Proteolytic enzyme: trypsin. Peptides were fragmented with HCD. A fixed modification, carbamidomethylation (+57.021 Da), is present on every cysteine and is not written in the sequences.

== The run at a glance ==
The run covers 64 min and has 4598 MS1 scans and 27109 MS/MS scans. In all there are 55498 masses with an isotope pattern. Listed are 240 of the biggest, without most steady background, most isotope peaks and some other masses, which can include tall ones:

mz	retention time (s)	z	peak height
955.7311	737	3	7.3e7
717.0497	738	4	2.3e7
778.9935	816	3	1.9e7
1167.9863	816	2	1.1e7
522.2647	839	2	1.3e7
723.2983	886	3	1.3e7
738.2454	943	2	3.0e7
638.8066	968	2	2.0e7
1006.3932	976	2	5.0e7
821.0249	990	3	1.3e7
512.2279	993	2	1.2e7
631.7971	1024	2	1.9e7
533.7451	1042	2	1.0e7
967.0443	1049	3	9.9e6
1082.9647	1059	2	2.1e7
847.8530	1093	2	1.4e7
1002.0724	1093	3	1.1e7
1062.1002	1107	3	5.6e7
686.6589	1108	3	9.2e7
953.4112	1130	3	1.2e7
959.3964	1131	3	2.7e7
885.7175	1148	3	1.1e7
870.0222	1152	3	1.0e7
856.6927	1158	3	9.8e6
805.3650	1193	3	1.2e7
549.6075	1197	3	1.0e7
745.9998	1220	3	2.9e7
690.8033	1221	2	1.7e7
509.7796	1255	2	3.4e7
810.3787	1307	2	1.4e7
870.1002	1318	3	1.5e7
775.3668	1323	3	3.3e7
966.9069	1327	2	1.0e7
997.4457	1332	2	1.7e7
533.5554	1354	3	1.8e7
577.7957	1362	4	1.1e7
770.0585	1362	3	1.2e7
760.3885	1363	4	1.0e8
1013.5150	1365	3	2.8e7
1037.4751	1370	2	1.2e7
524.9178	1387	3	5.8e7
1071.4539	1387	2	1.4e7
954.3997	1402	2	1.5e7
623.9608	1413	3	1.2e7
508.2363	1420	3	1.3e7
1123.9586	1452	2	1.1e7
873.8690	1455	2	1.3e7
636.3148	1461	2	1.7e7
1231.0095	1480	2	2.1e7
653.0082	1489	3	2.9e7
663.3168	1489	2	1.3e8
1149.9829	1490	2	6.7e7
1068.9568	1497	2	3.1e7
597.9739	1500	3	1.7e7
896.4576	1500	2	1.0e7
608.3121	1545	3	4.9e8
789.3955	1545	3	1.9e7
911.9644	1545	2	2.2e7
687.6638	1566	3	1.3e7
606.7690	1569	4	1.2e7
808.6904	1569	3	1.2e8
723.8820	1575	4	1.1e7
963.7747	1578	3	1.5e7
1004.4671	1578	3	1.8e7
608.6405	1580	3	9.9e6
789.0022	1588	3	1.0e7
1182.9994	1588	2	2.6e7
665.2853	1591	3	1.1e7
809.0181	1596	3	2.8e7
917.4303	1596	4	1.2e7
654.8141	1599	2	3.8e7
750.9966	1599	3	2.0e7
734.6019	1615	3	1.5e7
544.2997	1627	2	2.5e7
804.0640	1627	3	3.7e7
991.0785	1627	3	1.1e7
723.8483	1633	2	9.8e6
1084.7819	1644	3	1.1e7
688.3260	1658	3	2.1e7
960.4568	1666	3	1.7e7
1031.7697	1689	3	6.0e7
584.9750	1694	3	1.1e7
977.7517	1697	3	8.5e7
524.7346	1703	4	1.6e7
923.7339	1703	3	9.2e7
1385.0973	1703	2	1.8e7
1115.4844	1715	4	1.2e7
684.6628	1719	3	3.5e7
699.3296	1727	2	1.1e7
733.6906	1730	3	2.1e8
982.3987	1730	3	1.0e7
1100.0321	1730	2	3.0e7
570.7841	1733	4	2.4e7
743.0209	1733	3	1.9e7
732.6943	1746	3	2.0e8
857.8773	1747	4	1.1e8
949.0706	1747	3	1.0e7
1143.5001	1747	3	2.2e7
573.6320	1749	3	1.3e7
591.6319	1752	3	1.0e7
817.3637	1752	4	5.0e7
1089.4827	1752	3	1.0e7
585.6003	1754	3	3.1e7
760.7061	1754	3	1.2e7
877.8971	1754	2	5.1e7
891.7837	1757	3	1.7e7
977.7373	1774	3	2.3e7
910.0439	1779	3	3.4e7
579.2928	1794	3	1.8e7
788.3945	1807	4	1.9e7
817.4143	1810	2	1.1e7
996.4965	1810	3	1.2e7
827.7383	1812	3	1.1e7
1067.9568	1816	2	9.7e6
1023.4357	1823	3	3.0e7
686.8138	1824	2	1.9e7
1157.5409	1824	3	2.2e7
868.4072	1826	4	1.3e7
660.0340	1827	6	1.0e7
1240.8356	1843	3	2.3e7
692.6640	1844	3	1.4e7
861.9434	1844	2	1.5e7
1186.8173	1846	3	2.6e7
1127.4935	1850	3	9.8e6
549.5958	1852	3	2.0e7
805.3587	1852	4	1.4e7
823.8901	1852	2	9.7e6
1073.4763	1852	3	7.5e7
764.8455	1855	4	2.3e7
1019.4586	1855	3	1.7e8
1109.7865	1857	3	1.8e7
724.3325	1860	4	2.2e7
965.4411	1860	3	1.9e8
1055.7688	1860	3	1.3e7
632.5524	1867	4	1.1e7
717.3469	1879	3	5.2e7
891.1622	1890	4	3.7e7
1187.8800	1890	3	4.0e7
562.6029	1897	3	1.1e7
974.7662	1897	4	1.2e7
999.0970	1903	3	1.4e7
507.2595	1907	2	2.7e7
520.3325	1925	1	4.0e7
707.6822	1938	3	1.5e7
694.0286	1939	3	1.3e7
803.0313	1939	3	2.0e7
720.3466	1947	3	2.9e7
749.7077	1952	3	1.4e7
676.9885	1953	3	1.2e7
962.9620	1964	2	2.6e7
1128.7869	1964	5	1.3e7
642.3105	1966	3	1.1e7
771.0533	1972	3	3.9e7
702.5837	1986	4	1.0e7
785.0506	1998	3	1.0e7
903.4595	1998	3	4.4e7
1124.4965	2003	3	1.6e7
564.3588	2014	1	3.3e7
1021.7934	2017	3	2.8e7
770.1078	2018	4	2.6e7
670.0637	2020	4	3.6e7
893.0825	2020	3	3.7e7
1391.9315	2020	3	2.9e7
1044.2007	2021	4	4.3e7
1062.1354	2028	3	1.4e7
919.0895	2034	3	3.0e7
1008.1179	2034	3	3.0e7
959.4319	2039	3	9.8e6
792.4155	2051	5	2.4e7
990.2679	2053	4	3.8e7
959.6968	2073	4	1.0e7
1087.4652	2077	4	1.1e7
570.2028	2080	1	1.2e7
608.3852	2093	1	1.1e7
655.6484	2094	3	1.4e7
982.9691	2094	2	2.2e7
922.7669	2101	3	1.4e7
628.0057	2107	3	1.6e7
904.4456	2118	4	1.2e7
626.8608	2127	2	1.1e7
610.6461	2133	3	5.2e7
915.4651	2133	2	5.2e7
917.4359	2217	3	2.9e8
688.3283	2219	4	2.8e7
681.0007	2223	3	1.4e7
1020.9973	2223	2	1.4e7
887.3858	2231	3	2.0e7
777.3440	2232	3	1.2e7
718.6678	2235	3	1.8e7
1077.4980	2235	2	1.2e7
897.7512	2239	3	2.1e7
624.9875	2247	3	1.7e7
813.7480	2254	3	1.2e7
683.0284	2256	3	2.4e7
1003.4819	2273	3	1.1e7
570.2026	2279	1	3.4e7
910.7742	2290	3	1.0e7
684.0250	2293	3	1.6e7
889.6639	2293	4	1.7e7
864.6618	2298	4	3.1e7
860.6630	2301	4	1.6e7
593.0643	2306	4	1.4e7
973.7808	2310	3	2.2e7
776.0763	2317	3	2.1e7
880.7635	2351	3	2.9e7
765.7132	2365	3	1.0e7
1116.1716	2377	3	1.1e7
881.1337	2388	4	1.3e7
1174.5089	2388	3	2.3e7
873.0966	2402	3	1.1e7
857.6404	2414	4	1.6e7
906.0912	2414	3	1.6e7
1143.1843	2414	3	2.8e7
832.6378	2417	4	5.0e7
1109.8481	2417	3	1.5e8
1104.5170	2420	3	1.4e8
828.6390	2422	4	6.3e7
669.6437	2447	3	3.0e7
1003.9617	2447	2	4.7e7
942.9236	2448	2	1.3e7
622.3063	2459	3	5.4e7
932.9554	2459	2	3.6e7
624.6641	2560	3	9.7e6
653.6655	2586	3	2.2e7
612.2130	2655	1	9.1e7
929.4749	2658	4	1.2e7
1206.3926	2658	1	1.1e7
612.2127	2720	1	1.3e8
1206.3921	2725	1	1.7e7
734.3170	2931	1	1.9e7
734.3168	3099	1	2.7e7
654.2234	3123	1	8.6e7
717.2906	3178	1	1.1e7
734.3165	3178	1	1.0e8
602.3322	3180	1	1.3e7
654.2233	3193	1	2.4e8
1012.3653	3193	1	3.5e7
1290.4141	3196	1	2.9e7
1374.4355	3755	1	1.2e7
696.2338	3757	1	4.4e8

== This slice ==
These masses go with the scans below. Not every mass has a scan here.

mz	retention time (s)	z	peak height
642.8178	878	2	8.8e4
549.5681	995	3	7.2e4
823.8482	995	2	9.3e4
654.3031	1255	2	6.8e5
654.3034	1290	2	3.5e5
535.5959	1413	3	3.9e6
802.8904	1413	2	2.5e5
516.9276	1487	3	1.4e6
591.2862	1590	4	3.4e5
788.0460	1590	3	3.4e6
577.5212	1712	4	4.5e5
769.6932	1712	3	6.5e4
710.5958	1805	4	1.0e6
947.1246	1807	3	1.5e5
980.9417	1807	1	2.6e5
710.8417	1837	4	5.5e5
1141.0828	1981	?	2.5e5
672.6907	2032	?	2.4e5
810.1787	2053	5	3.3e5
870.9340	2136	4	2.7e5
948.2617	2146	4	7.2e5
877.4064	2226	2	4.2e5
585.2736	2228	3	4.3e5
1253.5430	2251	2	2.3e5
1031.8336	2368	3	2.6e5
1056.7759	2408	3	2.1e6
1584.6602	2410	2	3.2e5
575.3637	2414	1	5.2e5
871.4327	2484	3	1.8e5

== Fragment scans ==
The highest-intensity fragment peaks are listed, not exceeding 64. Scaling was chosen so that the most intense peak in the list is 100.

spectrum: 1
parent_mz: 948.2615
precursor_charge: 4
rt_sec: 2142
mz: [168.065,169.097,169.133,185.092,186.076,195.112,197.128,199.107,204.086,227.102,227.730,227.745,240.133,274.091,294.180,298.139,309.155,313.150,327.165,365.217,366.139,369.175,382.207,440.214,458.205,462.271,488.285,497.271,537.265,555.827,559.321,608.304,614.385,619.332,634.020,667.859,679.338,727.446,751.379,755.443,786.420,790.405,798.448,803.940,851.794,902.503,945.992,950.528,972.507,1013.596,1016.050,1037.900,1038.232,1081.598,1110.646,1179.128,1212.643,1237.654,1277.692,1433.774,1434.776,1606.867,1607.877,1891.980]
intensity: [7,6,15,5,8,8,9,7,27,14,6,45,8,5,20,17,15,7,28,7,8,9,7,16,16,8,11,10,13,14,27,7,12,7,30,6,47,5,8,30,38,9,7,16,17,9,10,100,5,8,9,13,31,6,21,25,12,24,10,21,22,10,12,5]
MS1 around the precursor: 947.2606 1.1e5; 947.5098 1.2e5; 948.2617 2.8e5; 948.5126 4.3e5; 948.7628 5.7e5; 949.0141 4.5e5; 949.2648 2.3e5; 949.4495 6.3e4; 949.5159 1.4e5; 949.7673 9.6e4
Proposed peptides:
  KVPYAKPIPAQFQQAWMQNKVPIPAPNEVLNDR picked at isotope +2 - 0.55
Ions assigned: 1237.65: y11; 619.33: y11++; 667.86: y12++; 1433.77: y13; 488.29: b4; 559.32: b5; 1434.78: y13 M+1

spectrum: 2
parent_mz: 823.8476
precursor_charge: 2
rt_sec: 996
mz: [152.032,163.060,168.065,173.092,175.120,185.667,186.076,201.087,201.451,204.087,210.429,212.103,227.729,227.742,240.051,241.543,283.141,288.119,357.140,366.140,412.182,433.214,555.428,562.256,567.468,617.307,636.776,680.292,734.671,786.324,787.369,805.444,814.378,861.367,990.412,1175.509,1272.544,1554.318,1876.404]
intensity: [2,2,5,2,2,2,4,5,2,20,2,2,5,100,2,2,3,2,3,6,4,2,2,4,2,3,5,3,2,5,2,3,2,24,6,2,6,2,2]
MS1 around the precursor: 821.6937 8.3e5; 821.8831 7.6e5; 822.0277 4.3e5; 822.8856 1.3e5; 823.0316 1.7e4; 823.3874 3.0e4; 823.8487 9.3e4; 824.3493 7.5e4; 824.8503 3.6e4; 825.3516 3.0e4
Proposed peptides:
  AESSPNAEPSDEGNSR - 0.99
Ions assigned: 175.12: y1; 433.21: y4; 562.26: y5; 861.37: y8; 990.41: y9; 1272.54: y12; 636.78: y12++; 680.29: y13++; 201.09: b2; 288.12: b3; 786.32: b8; 357.14: b4-H2O; 173.09: a2; 283.14: PNA internal; 412.18: PNAE internal

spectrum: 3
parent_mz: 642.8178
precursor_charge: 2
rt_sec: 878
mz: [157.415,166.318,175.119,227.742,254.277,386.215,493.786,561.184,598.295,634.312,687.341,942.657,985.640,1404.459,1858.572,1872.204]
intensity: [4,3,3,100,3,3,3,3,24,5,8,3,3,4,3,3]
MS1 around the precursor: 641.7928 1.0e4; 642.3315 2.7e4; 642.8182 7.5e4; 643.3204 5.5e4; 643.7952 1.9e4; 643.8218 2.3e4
Proposed peptides:
  DSQAALTSHQAR - 0.60
Ions assigned: 175.12: y1; 598.30: y5; 687.34: b7; 634.31: parent-NH3++

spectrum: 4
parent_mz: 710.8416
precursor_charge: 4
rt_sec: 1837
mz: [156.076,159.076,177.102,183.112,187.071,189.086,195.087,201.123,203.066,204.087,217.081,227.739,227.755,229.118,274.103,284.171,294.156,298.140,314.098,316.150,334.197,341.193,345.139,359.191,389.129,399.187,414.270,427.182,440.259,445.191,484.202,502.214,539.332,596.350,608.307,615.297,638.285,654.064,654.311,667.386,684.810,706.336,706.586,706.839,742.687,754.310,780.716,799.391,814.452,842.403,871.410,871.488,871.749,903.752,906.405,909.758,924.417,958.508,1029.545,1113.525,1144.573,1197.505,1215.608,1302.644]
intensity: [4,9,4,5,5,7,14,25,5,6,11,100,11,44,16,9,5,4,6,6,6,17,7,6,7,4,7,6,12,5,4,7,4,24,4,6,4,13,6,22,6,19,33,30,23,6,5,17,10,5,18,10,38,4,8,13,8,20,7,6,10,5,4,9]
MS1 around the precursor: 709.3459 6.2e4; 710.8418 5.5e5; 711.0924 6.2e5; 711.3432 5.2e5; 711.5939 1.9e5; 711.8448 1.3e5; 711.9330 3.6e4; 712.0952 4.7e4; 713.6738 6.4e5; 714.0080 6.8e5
Proposed peptides:
  IDSEGISQN(+0.98)HTGQVASADASGFAGVVGHK - 0.80
  IDSEGISQNHTGQ(+0.98)VASADASGFAGVVGHK - 0.10
  IDSEGISQ(+0.98)NHTGQVASADASGFAGVVGHK - 0.10
Ions assigned, taking the likeliest candidate: 284.17: y2; 341.19: y3; 440.26: y4; 539.33: y5; 596.35: y6; 667.39: y7; 334.20: y7++; 814.45: y8; 958.51: y10; 1029.55: y11; 1144.57: y12; 1215.61: y13; 608.31: y13++; 1302.64: y14; 1113.53: y23++; 742.69: y23+++; 799.39: y25+++; 842.40: y26+++; 871.41: y27+++; 909.76: y28+++; 229.12: b2; 316.15: b3; 445.19: b4; 502.21: b5; 615.30: b6; 684.81: b13++; 906.41: b18++; 298.14: b3-H2O; 427.18: b4-H2O; 484.20: b5-H2O; 201.12: a2; 706.34: parent-H2O++++; 706.59: parent-NH3++++; 159.08: TG internal; 187.07: EG internal; 189.09: SE-CO internal; 195.09: GH internal; 203.07: DS internal; 217.08: SE internal; 274.10: SEG internal; 294.16: VGH internal; 345.14: ASAD internal; 389.13: DSEG internal; 706.84: parent-NH3++++ M+1; 871.75: y27+++ M+1

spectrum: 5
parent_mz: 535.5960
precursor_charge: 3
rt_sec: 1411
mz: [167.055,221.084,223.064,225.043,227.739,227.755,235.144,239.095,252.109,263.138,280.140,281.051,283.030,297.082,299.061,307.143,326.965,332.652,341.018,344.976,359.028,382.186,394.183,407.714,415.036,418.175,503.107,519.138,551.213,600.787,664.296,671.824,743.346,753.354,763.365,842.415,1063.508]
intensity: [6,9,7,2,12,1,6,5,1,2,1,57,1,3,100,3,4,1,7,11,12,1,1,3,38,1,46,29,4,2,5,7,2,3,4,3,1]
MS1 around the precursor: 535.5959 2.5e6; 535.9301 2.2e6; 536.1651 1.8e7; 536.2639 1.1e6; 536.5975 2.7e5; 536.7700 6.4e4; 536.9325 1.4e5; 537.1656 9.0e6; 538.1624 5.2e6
Proposed peptides:
  VYAAHNSVVIDECK - 0.90
Ions assigned: 307.14: y2; 551.21: y4; 664.30: y5; 332.65: y5++; 763.37: y6; 382.19: y6++; 1063.51: y9; 600.79: y10++; 671.82: y12++; 753.35: y13++; 263.14: b2; 743.35: b7; 842.42: b8; 418.18: y3-H2O; 235.14: a2

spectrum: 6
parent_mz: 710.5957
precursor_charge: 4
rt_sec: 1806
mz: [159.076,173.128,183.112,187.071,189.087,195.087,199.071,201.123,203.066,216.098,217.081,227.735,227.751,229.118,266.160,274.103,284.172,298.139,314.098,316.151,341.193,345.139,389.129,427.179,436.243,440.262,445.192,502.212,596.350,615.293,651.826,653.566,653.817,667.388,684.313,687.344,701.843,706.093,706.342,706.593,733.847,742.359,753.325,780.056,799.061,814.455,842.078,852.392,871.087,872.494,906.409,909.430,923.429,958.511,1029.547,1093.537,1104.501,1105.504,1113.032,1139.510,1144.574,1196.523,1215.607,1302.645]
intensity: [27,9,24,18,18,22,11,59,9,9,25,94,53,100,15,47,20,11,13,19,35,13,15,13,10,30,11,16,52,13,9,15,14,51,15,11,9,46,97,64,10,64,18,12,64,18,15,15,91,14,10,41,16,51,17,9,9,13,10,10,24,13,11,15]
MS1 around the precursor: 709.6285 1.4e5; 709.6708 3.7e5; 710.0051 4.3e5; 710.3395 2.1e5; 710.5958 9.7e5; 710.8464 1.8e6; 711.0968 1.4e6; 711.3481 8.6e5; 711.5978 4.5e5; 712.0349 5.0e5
Proposed peptides:
  IDSEGISQNHTGQVASADASGFAGVVGHK - 0.99
Ions assigned: 284.17: y2; 341.19: y3; 440.26: y4; 596.35: y6; 667.39: y7; 814.46: y8; 436.24: y9++; 958.51: y10; 1029.55: y11; 1144.57: y12; 1215.61: y13; 1302.65: y14; 651.83: y14++; 687.34: y15++; 1113.03: y23++; 742.36: y23+++; 780.06: y24+++; 799.06: y25+++; 842.08: y26+++; 871.09: y27+++; 653.57: y27++++; 909.43: y28+++; 229.12: b2; 316.15: b3; 445.19: b4; 502.21: b5; 615.29: b6; 684.31: b13++; 733.85: b14++; 266.16: y2-H2O; 298.14: b3-H2O; 427.18: b4-H2O; 201.12: a2; 706.09: parent-H2O++++; 706.34: parent-NH3++++; 159.08: TG internal; 187.07: EG internal; 189.09: SE-CO internal; 195.09: GH internal; 199.07: SE-H2O internal; 203.07: DS internal; 216.10: SQ internal; 217.08: SE internal; 274.10: SEG internal; 345.14: ASAD internal; 389.13: DSEG internal; 653.82: y27++++ M+1; 706.59: parent-NH3++++ M+1

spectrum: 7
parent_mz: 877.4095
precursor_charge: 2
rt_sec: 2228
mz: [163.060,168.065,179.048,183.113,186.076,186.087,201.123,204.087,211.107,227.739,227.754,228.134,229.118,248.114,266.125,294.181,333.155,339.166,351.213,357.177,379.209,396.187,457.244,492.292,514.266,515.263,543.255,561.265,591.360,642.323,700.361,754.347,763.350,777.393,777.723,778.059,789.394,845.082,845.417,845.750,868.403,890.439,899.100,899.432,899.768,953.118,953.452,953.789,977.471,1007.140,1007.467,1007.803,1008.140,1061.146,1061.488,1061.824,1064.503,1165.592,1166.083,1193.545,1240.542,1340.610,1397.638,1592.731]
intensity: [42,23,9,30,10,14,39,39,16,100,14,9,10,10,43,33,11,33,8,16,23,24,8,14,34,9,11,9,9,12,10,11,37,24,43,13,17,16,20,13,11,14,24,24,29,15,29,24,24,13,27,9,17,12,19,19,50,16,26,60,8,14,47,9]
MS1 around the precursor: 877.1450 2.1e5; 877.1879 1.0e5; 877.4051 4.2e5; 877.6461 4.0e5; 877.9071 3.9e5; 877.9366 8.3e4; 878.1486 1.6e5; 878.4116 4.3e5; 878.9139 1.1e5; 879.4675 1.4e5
Proposed peptides:
  EVQGFESSTFQGYFK - 0.99
Ions assigned: 294.18: y2; 457.24: y3; 514.27: y4; 642.32: y5; 789.39: y6; 890.44: y7; 977.47: y8; 1064.50: y9; 1193.55: y10; 1340.61: y11; 1397.64: y12; 763.35: y13++; 229.12: b2; 357.18: b3; 561.27: b5; 1240.54: b11; 754.35: y13-H2O++; 211.11: b2-H2O; 339.17: b3-H2O; 396.19: b4-H2O; 543.26: b5-H2O; 201.12: a2; 868.40: parent-H2O++; 333.16: QGF internal

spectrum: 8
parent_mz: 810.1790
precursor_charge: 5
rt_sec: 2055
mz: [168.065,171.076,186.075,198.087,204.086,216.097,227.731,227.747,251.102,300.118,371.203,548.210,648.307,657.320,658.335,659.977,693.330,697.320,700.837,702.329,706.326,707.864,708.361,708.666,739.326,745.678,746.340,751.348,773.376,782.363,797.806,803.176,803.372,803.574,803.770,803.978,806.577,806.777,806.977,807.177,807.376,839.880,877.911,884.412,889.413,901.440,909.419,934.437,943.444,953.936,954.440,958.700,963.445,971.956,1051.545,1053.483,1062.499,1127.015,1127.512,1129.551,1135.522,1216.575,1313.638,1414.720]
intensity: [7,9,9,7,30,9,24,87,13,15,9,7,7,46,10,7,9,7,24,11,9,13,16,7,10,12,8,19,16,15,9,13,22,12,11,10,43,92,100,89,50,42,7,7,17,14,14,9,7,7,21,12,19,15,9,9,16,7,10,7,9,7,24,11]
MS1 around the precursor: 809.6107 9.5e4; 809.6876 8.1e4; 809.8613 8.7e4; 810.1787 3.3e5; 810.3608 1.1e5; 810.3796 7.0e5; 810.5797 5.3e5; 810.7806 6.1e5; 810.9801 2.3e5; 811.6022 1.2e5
Proposed peptides:
  QSPDHPTVGAGMLHITENGPTEVDYSPSDIQDSSLSHK - 0.90
Ions assigned: 371.20: y3; 773.38: y7; 901.44: y8; 1129.55: y10; 1216.58: y11; 1313.64: y12; 657.32: y12++; 700.84: y13++; 782.36: y14++; 839.88: y15++; 889.41: y16++; 953.94: y17++; 702.33: y19+++; 1062.50: y30+++; 216.10: b2; 943.44: b18++; 971.96: b19++; 648.31: b19+++; 1135.52: b22++; 884.41: y8-NH3; 198.09: b2-H2O; 548.21: b5-NH3; 706.33: b14-NH3++; 877.91: b17-NH3++; 934.44: b18-H2O++; 963.45: b19-NH3++; 1127.02: b22-NH3++; 806.58: parent-H2O^5; 806.78: parent-NH3^5; 251.10: YS internal; 300.12: SPD internal; 806.98: parent-NH3^5 M+1; 807.18: parent-NH3^5 M+2; 807.38: parent-NH3^5 M+3; 1127.51: b22-NH3++ M+1

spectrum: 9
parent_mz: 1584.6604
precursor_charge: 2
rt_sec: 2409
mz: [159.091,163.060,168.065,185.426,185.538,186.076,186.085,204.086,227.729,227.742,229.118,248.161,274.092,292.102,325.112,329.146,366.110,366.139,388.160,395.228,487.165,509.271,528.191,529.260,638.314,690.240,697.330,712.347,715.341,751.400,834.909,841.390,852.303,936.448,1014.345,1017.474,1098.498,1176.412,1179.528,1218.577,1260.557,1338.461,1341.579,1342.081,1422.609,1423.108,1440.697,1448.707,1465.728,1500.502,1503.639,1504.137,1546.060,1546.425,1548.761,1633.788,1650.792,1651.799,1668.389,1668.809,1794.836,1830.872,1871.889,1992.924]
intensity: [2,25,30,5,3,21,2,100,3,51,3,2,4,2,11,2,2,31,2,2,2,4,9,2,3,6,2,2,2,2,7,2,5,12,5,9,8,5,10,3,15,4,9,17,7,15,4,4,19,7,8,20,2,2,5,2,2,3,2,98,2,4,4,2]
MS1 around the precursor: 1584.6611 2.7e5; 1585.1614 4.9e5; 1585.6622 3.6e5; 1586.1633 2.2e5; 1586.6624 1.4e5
Proposed peptides:
  IDVNSWIENFTK carrying about 1703 Da of N-glycan of unsettled composition - 0.90
Ions assigned: 248.16: y2; 395.23: y3; 509.27: y4; 638.31: y5; 751.40: y6; 229.12: b2; 529.26: b5; 715.34: b6; 1218.58: b10; 697.33: b6-H2O; 168.07: HexNAc-2H2O oxonium; 186.08: HexNAc-H2O oxonium; 204.09: HexNAc oxonium; 366.14: HexHexNAc oxonium; 528.19: Hex2HexNAc oxonium; 834.91: Y1++; 936.45: Y2++; 1017.47: Y3++; 1098.50: Y4++; 1179.53: Y5++; 1465.73: Y0; 1668.81: Y1; 1871.89: Y2; 329.15: DVN internal; 388.16: NSW internal; 159.09: immonium W

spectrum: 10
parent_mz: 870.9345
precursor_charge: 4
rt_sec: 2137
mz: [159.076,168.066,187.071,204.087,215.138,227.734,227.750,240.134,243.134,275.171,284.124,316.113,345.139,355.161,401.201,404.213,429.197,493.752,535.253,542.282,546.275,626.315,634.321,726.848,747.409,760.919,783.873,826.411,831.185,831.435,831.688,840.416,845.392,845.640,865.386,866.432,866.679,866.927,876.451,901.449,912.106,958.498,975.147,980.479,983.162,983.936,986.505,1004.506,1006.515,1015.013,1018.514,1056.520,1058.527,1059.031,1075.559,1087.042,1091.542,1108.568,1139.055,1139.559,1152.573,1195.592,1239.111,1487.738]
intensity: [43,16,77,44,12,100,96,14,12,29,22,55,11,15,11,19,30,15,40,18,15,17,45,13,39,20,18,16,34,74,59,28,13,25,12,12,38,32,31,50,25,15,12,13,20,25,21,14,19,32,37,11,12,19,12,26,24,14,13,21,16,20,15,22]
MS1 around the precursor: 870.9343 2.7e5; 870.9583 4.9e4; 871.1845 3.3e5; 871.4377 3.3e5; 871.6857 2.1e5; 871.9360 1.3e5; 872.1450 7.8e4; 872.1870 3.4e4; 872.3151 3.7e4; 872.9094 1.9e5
Proposed peptides:
  GEEILIQHSTAEGSGGLGEKPDALSQELVMEGAK - 0.99
Ions assigned: 275.17: y3; 404.21: y4; 535.25: y5; 634.32: y6; 747.41: y7; 876.45: y8; 1004.51: y9; 1091.54: y10; 546.28: y10++; 1487.74: y14; 901.45: y17++; 986.51: y19++; 1015.01: y20++; 1058.53: y21++; 1087.04: y22++; 980.48: y29+++; 187.07: b2; 316.11: b3; 429.20: b4; 542.28: b5; 1108.57: b10; 726.85: b14++; 783.87: b16++; 840.42: b17++; 1139.06: b23++; 1195.59: b24++; 1239.11: b25++; 826.41: b25+++; 912.11: b27+++; 493.75: y9-H2O++; 1006.52: y20-NH3++; 159.08: a2; 401.20: a4; 866.43: parent-H2O++++; 866.68: parent-NH3++++; 215.14: EI-CO internal; 243.13: EI internal; 284.12: PDA internal; 345.14: SQE internal; 866.93: parent-NH3++++ M+1; 1059.03: y21++ M+1; 1139.56: b23++ M+1

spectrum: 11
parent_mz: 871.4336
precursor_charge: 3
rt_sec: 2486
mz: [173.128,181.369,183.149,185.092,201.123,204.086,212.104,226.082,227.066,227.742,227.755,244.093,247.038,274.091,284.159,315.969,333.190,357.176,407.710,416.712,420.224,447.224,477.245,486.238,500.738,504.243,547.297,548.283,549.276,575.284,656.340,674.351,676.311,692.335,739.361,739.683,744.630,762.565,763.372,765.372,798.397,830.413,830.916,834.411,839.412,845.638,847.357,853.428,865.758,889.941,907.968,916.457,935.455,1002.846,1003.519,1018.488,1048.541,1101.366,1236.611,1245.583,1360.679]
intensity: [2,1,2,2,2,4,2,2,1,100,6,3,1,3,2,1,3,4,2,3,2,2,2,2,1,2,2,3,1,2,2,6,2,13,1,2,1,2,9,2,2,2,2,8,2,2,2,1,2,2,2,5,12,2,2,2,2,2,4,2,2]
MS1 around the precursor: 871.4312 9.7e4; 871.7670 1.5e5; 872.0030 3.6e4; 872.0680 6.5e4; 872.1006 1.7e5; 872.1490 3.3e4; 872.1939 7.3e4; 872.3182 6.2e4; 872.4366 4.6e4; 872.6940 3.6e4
Proposed peptides:
  QDLFAVDTQTGSITSLTAAGSAGSWK - 0.99
Ions assigned: 333.19: y2; 420.22: y3; 477.25: y4; 548.28: y5; 692.34: y7; 763.37: y8; 834.41: y9; 935.46: y10; 1048.54: y11; 1236.61: y13; 244.09: b2; 357.18: b3; 504.24: b4; 575.28: b5; 674.35: b6; 1018.49: b9; 853.43: y18-NH3++; 226.08: b2-H2O; 227.07: b2-NH3; 486.24: b4-H2O; 656.34: b6-H2O; 1245.58: b12-H2O; 865.76: parent-NH3+++; 447.22: DLFA internal

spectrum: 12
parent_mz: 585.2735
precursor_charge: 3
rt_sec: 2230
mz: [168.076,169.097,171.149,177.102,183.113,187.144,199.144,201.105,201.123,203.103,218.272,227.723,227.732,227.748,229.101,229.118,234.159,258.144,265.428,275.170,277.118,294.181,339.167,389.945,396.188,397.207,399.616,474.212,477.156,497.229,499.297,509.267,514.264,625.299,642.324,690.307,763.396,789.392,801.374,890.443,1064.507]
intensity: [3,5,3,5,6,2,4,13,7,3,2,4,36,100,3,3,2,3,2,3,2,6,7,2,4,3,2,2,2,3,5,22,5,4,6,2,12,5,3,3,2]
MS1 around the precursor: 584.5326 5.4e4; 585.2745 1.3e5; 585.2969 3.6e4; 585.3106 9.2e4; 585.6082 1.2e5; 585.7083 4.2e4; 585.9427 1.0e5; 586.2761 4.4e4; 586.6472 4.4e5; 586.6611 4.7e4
Same neutral mass as scan 7, at another charge and at about the same time. Shared peaks include scan 7's b2, y2, y4, y5, y6, y7 and y9.
Proposed peptides:
  EVQGFESSTFQGYFK - 0.99
Ions assigned: 294.18: y2; 514.26: y4; 642.32: y5; 789.39: y6; 890.44: y7; 1064.51: y9; 229.12: b2; 690.31: b6; 625.30: y5-NH3; 339.17: b3-H2O; 396.19: b4-H2O; 201.12: a2

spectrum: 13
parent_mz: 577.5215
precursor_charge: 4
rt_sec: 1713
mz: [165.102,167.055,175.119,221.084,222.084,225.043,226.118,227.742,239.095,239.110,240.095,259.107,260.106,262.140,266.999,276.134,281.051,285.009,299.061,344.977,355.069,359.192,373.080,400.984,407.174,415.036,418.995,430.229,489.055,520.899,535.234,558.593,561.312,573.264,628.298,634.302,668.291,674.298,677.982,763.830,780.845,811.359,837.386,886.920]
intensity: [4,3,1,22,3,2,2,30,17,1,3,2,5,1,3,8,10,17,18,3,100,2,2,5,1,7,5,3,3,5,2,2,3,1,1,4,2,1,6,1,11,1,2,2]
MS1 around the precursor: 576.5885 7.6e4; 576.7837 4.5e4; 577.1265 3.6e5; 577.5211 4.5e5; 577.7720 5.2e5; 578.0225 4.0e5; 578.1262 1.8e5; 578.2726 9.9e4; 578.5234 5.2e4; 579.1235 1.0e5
Proposed peptides:
  FQMQVLPQCGHAVHEDAPDK - 0.99
Ions assigned: 262.14: y2; 359.19: y3; 430.23: y4; 674.30: y6; 811.36: y7; 668.29: y12++; 780.85: y14++; 520.90: y14+++; 837.39: y15++; 558.59: y15+++; 886.92: y16++; 677.98: y18+++; 276.13: b2; 407.17: b3; 535.23: b4; 634.30: b5; 259.11: b2-NH3; 573.26: parent-NH3++++

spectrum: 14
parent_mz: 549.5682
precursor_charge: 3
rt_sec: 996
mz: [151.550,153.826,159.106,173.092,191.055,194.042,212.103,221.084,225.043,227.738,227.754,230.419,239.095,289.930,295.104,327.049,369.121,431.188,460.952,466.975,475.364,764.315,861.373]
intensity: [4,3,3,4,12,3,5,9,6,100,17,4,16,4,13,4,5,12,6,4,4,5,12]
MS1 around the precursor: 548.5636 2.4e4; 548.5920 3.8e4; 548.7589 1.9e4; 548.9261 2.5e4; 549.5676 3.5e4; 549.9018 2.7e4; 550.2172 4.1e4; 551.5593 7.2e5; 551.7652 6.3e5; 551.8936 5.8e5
Proposed peptides:
  AESSPNAEPSDEGNSR - 0.60
Ions assigned: 764.32: y7; 861.37: y8; 431.19: y8++; 173.09: a2

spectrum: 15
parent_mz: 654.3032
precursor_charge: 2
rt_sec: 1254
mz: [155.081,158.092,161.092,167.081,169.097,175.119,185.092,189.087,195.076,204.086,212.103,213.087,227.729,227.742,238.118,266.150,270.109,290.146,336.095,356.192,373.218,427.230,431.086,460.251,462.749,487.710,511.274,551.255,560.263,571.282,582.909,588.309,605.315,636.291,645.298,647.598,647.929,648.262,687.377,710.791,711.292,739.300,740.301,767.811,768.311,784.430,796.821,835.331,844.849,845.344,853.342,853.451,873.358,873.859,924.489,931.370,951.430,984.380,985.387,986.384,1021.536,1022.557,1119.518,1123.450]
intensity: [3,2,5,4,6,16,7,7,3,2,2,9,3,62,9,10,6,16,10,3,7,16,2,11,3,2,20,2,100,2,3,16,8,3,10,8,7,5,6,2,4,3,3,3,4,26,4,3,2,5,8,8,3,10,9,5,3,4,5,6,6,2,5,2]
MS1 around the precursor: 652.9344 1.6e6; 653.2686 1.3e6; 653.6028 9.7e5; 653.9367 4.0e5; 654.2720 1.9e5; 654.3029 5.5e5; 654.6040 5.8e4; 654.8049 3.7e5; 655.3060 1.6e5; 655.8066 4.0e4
Proposed peptides:
  STPAS(+79.97)PVQSPTR - 0.99
Ions assigned: 175.12: y1; 373.22: y3; 460.25: y4; 588.31: y5; 687.38: y6; 784.43: y7; 951.43: y8; 1119.52: y10; 560.26: y10++; 189.09: b2; 158.09: y1-NH3; 356.19: y3-NH3; 571.28: y5-NH3; 853.45: y8-H3PO4; 427.23: y8-H3PO4++; 924.49: y9-H3PO4; 462.75: y9-H3PO4++; 1021.54: y10-H3PO4; 511.27: y10-H3PO4++; 551.26: y10-H2O++; 161.09: a2; 605.32: parent-H3PO4++; 645.30: parent-H2O++; 167.08: SP-H2O internal; 169.10: PA internal; 185.09: SP internal; 336.10: PAS(+79.97) internal

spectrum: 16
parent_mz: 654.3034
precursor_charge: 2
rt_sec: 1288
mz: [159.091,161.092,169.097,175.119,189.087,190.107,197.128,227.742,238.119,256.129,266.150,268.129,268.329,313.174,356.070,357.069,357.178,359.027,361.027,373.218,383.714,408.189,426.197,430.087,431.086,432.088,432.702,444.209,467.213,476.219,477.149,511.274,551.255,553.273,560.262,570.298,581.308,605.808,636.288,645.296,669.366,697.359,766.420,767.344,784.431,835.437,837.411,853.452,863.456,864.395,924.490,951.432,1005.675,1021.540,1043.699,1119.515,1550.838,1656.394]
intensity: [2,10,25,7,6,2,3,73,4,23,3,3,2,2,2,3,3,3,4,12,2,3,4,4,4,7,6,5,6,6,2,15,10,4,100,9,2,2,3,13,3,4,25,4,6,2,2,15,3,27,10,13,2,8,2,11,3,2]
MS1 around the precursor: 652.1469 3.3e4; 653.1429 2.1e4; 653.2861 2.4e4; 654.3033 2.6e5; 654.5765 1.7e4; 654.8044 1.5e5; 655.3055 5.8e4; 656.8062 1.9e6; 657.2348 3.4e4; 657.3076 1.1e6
Same precursor as scan 15. A modification may sit on another residue here, which would move the fragments between the two sites. The peaks in common include that scan's b2, y1, y3, y8, y10 and y10++.
Proposed peptides:
  STPASPVQS(+79.97)PTR - 0.95
Ions assigned: 175.12: y1; 373.22: y3; 767.34: y6; 864.40: y7; 432.70: y7++; 951.43: y8; 476.22: y8++; 1119.52: y10; 560.26: y10++; 189.09: b2; 357.18: b4; 444.21: b5; 570.30: y5-H3PO4; 669.37: y6-H3PO4; 766.42: y7-H3PO4; 383.71: y7-H3PO4++; 853.45: y8-H3PO4; 467.21: y8-H2O++; 924.49: y9-H3PO4; 1021.54: y10-H3PO4; 511.27: y10-H3PO4++; 551.26: y10-H2O++; 268.13: b3-H2O; 426.20: b5-H2O; 837.41: b9-H3PO4; 161.09: a2; 645.30: parent-H2O++; 169.10: PA internal; 197.13: PV internal; 238.12: PAS-H2O internal; 256.13: PAS internal

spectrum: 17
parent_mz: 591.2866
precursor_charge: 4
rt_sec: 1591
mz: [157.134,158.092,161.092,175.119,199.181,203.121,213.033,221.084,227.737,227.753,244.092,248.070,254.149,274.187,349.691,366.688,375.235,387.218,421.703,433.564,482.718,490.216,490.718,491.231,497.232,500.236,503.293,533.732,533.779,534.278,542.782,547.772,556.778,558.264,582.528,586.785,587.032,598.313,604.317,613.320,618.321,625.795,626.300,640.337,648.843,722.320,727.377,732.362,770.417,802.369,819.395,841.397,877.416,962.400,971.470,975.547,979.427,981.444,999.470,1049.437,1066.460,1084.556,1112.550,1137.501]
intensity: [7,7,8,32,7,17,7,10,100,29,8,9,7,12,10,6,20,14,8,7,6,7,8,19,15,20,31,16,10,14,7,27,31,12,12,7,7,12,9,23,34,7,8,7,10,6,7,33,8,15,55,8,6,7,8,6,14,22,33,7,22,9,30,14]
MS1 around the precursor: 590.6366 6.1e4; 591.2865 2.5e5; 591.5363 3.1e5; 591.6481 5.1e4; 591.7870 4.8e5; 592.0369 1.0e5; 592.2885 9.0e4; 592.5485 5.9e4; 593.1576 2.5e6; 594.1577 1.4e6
Proposed peptides:
  MVRPNQDGTLIASCSNDQTVR - 0.99
Ions assigned: 175.12: y1; 274.19: y2; 375.24: y3; 503.29: y4; 618.32: y5; 732.36: y6; 366.69: y6++; 819.40: y7; 979.43: y8; 490.22: y8++; 1066.46: y9; 533.73: y9++; 1137.50: y10; 625.80: y11++; 387.22: b3; 598.31: b5; 841.40: b7; 999.47: b9; 500.24: b9++; 1112.55: b10; 556.78: b10++; 613.32: b11++; 648.84: b12++; 158.09: y1-NH3; 802.37: y7-NH3; 962.40: y8-NH3; 1049.44: y9-NH3; 491.23: b9-H2O++; 547.77: b10-H2O++; 604.32: b11-H2O++; 203.12: a2; 971.47: a9; 1084.56: a10; 586.79: parent-H2O++++; 587.03: parent-NH3++++; 244.09: QD internal; 248.07: SC internal; 626.30: y11++ M+1

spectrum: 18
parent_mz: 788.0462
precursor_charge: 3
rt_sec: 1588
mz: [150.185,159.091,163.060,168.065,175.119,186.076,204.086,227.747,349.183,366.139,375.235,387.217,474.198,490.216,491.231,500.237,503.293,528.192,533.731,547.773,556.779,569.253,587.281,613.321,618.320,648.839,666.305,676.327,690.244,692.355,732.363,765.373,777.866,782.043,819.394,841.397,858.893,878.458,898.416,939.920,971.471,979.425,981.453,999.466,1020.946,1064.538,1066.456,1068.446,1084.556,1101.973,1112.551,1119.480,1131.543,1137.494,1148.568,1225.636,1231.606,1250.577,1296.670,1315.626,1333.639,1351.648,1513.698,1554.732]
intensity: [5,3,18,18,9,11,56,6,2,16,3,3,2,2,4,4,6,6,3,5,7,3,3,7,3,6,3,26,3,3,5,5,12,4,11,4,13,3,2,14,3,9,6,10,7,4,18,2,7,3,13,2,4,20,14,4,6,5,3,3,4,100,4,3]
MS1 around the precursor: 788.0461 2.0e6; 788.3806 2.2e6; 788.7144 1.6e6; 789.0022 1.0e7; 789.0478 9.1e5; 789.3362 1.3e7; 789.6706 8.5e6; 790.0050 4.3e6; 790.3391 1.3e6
The same neutral mass as scan 17, at another charge and at about the same time. Shared peaks include scan 17's y5, y6, y7, y8, y8++, y9, y9++ and y10.
Proposed peptides:
  MVRPNQDGTLIASCSNDQTVR - 0.99
Ions assigned: 175.12: y1; 375.24: y3; 503.29: y4; 618.32: y5; 732.36: y6; 819.39: y7; 979.43: y8; 490.22: y8++; 1066.46: y9; 533.73: y9++; 1137.49: y10; 569.25: y10++; 1250.58: y11; 387.22: b3; 841.40: b7; 898.42: b8; 999.47: b9; 500.24: b9++; 1112.55: b10; 556.78: b10++; 1225.64: b11; 613.32: b11++; 1296.67: b12; 648.84: b12++; 692.36: b13++; 1119.48: y10-H2O; 981.45: b9-H2O; 491.23: b9-H2O++; 547.77: b10-H2O++; 971.47: a9; 1084.56: a10; 782.04: parent-H2O+++

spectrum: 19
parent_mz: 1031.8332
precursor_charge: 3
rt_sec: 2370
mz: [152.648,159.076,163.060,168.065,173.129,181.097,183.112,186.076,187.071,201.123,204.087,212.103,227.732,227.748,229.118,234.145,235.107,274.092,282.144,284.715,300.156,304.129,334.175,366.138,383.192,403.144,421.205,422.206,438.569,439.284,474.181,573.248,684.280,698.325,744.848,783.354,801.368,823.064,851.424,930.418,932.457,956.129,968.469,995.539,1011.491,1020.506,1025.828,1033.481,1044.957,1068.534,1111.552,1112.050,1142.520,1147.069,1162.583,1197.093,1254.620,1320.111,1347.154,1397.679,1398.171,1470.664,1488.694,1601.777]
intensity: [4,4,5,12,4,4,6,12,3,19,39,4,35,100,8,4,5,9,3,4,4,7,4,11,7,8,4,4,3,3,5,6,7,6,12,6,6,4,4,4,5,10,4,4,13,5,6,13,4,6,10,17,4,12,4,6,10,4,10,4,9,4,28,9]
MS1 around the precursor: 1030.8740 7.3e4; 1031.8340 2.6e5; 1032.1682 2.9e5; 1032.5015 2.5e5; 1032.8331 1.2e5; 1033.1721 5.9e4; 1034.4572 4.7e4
Proposed peptides:
  EVATGEDVASLSSFVLPSSSSLSHDQAASSK - 0.90
Ions assigned: 234.15: y2; 422.21: y8++; 930.42: y9; 1488.69: y15; 744.85: y15++; 1601.78: y16; 1011.49: y20++; 1111.55: y22++; 1147.07: y23++; 1347.15: y27++; 1397.68: y28++; 229.12: b2; 300.16: b3; 801.37: b8; 1470.66: y15-H2O; 282.14: b3-H2O; 383.19: b4-H2O; 684.28: b7-H2O; 783.35: b8-H2O; 201.12: a2; 1025.83: parent-H2O+++; 334.18: SFV internal; 403.14: TGED internal; 421.21: SSFV internal; 1112.05: y22++ M+1; 1398.17: y28++ M+1

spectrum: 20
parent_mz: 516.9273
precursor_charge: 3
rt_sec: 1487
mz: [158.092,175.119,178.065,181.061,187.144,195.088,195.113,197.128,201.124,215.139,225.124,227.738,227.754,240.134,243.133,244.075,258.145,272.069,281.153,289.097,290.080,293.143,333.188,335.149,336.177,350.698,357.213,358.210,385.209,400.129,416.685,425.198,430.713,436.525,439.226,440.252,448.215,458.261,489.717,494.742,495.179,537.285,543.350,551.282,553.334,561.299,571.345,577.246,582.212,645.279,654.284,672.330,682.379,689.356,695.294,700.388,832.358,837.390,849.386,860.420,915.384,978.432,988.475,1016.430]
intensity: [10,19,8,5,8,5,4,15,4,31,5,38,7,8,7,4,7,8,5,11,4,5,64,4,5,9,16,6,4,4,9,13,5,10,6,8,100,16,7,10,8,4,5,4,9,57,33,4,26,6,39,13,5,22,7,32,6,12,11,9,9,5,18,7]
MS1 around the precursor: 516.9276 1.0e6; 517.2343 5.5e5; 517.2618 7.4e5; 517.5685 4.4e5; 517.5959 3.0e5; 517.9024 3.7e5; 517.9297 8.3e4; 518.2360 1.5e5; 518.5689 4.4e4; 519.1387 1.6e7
Proposed peptides:
  KEVTIECQIDGTR - 0.99
Ions assigned: 175.12: y1; 333.19: y3; 448.22: y4; 561.30: y5; 281.15: y5++; 689.36: y6; 849.39: y7; 425.20: y7++; 978.43: y8; 489.72: y8++; 258.15: b2; 357.21: b3; 458.26: b4; 571.35: b5; 700.39: b6; 350.70: b6++; 860.42: b7; 430.71: b7++; 988.48: b8; 494.74: b8++; 551.28: b9++; 158.09: y1-NH3; 672.33: y6-NH3; 336.18: y6-H2O++; 832.36: y7-NH3; 416.69: y7-NH3++; 240.13: b2-H2O; 440.25: b4-H2O; 553.33: b5-H2O; 682.38: b6-H2O; 543.35: a5; 187.14: TI-CO internal; 197.13: TI-H2O internal; 201.12: VT internal; 215.14: TI internal; 272.07: EC-H2O internal; 289.10: CQ internal; 290.08: EC internal
Looks chimeric with: ELPGHTGYLSCCR/3 at m/z 517.23, with 243.13: b2; 335.15: y2; 495.18: y3; 582.21: y4; 695.29: y5; 915.38: y7; 1016.43: y8

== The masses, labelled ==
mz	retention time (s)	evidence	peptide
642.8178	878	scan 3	DSQAALTSHQAR (uncertain)
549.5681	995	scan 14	AESSPNAEPSDEGNSR (uncertain)
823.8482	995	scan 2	AESSPNAEPSDEGNSR
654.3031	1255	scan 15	STPAS(+79.97)PVQSPTR
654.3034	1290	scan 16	STPASPVQS(+79.97)PTR
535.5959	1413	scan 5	VYAAHNSVVIDECK
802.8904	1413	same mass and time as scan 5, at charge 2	VYAAHNSVVIDECK
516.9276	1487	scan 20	KEVTIECQIDGTR
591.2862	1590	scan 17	MVRPNQDGTLIASCSNDQTVR
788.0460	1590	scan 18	MVRPNQDGTLIASCSNDQTVR
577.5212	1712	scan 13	FQMQVLPQCGHAVHEDAPDK
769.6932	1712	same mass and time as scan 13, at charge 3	FQMQVLPQCGHAVHEDAPDK
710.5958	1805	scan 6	IDSEGISQNHTGQVASADASGFAGVVGHK
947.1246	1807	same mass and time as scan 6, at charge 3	IDSEGISQNHTGQVASADASGFAGVVGHK
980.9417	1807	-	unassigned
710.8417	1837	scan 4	IDSEGISQN(+0.98)HTGQVASADASGFAGVVGHK (site uncertain)
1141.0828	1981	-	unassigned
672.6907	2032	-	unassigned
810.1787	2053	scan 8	QSPDHPTVGAGMLHITENGPTEVDYSPSDIQDSSLSHK
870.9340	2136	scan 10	GEEILIQHSTAEGSGGLGEKPDALSQELVMEGAK
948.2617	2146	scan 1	KVPYAKPIPAQFQQAWMQNKVPIPAPNEVLNDR picked at isotope +2 (uncertain)
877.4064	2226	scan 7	EVQGFESSTFQGYFK
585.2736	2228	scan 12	EVQGFESSTFQGYFK
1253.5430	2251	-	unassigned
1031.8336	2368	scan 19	EVATGEDVASLSSFVLPSSSSLSHDQAASSK
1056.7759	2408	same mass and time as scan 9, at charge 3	IDVNSWIENFTK, glycosylated (about 1703 Da of glycan, composition uncertain)
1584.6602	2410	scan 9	IDVNSWIENFTK plus an N-glycan near 1703 Da; its composition is open
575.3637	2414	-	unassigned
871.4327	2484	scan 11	QDLFAVDTQTGSITSLTAAGSAGSWK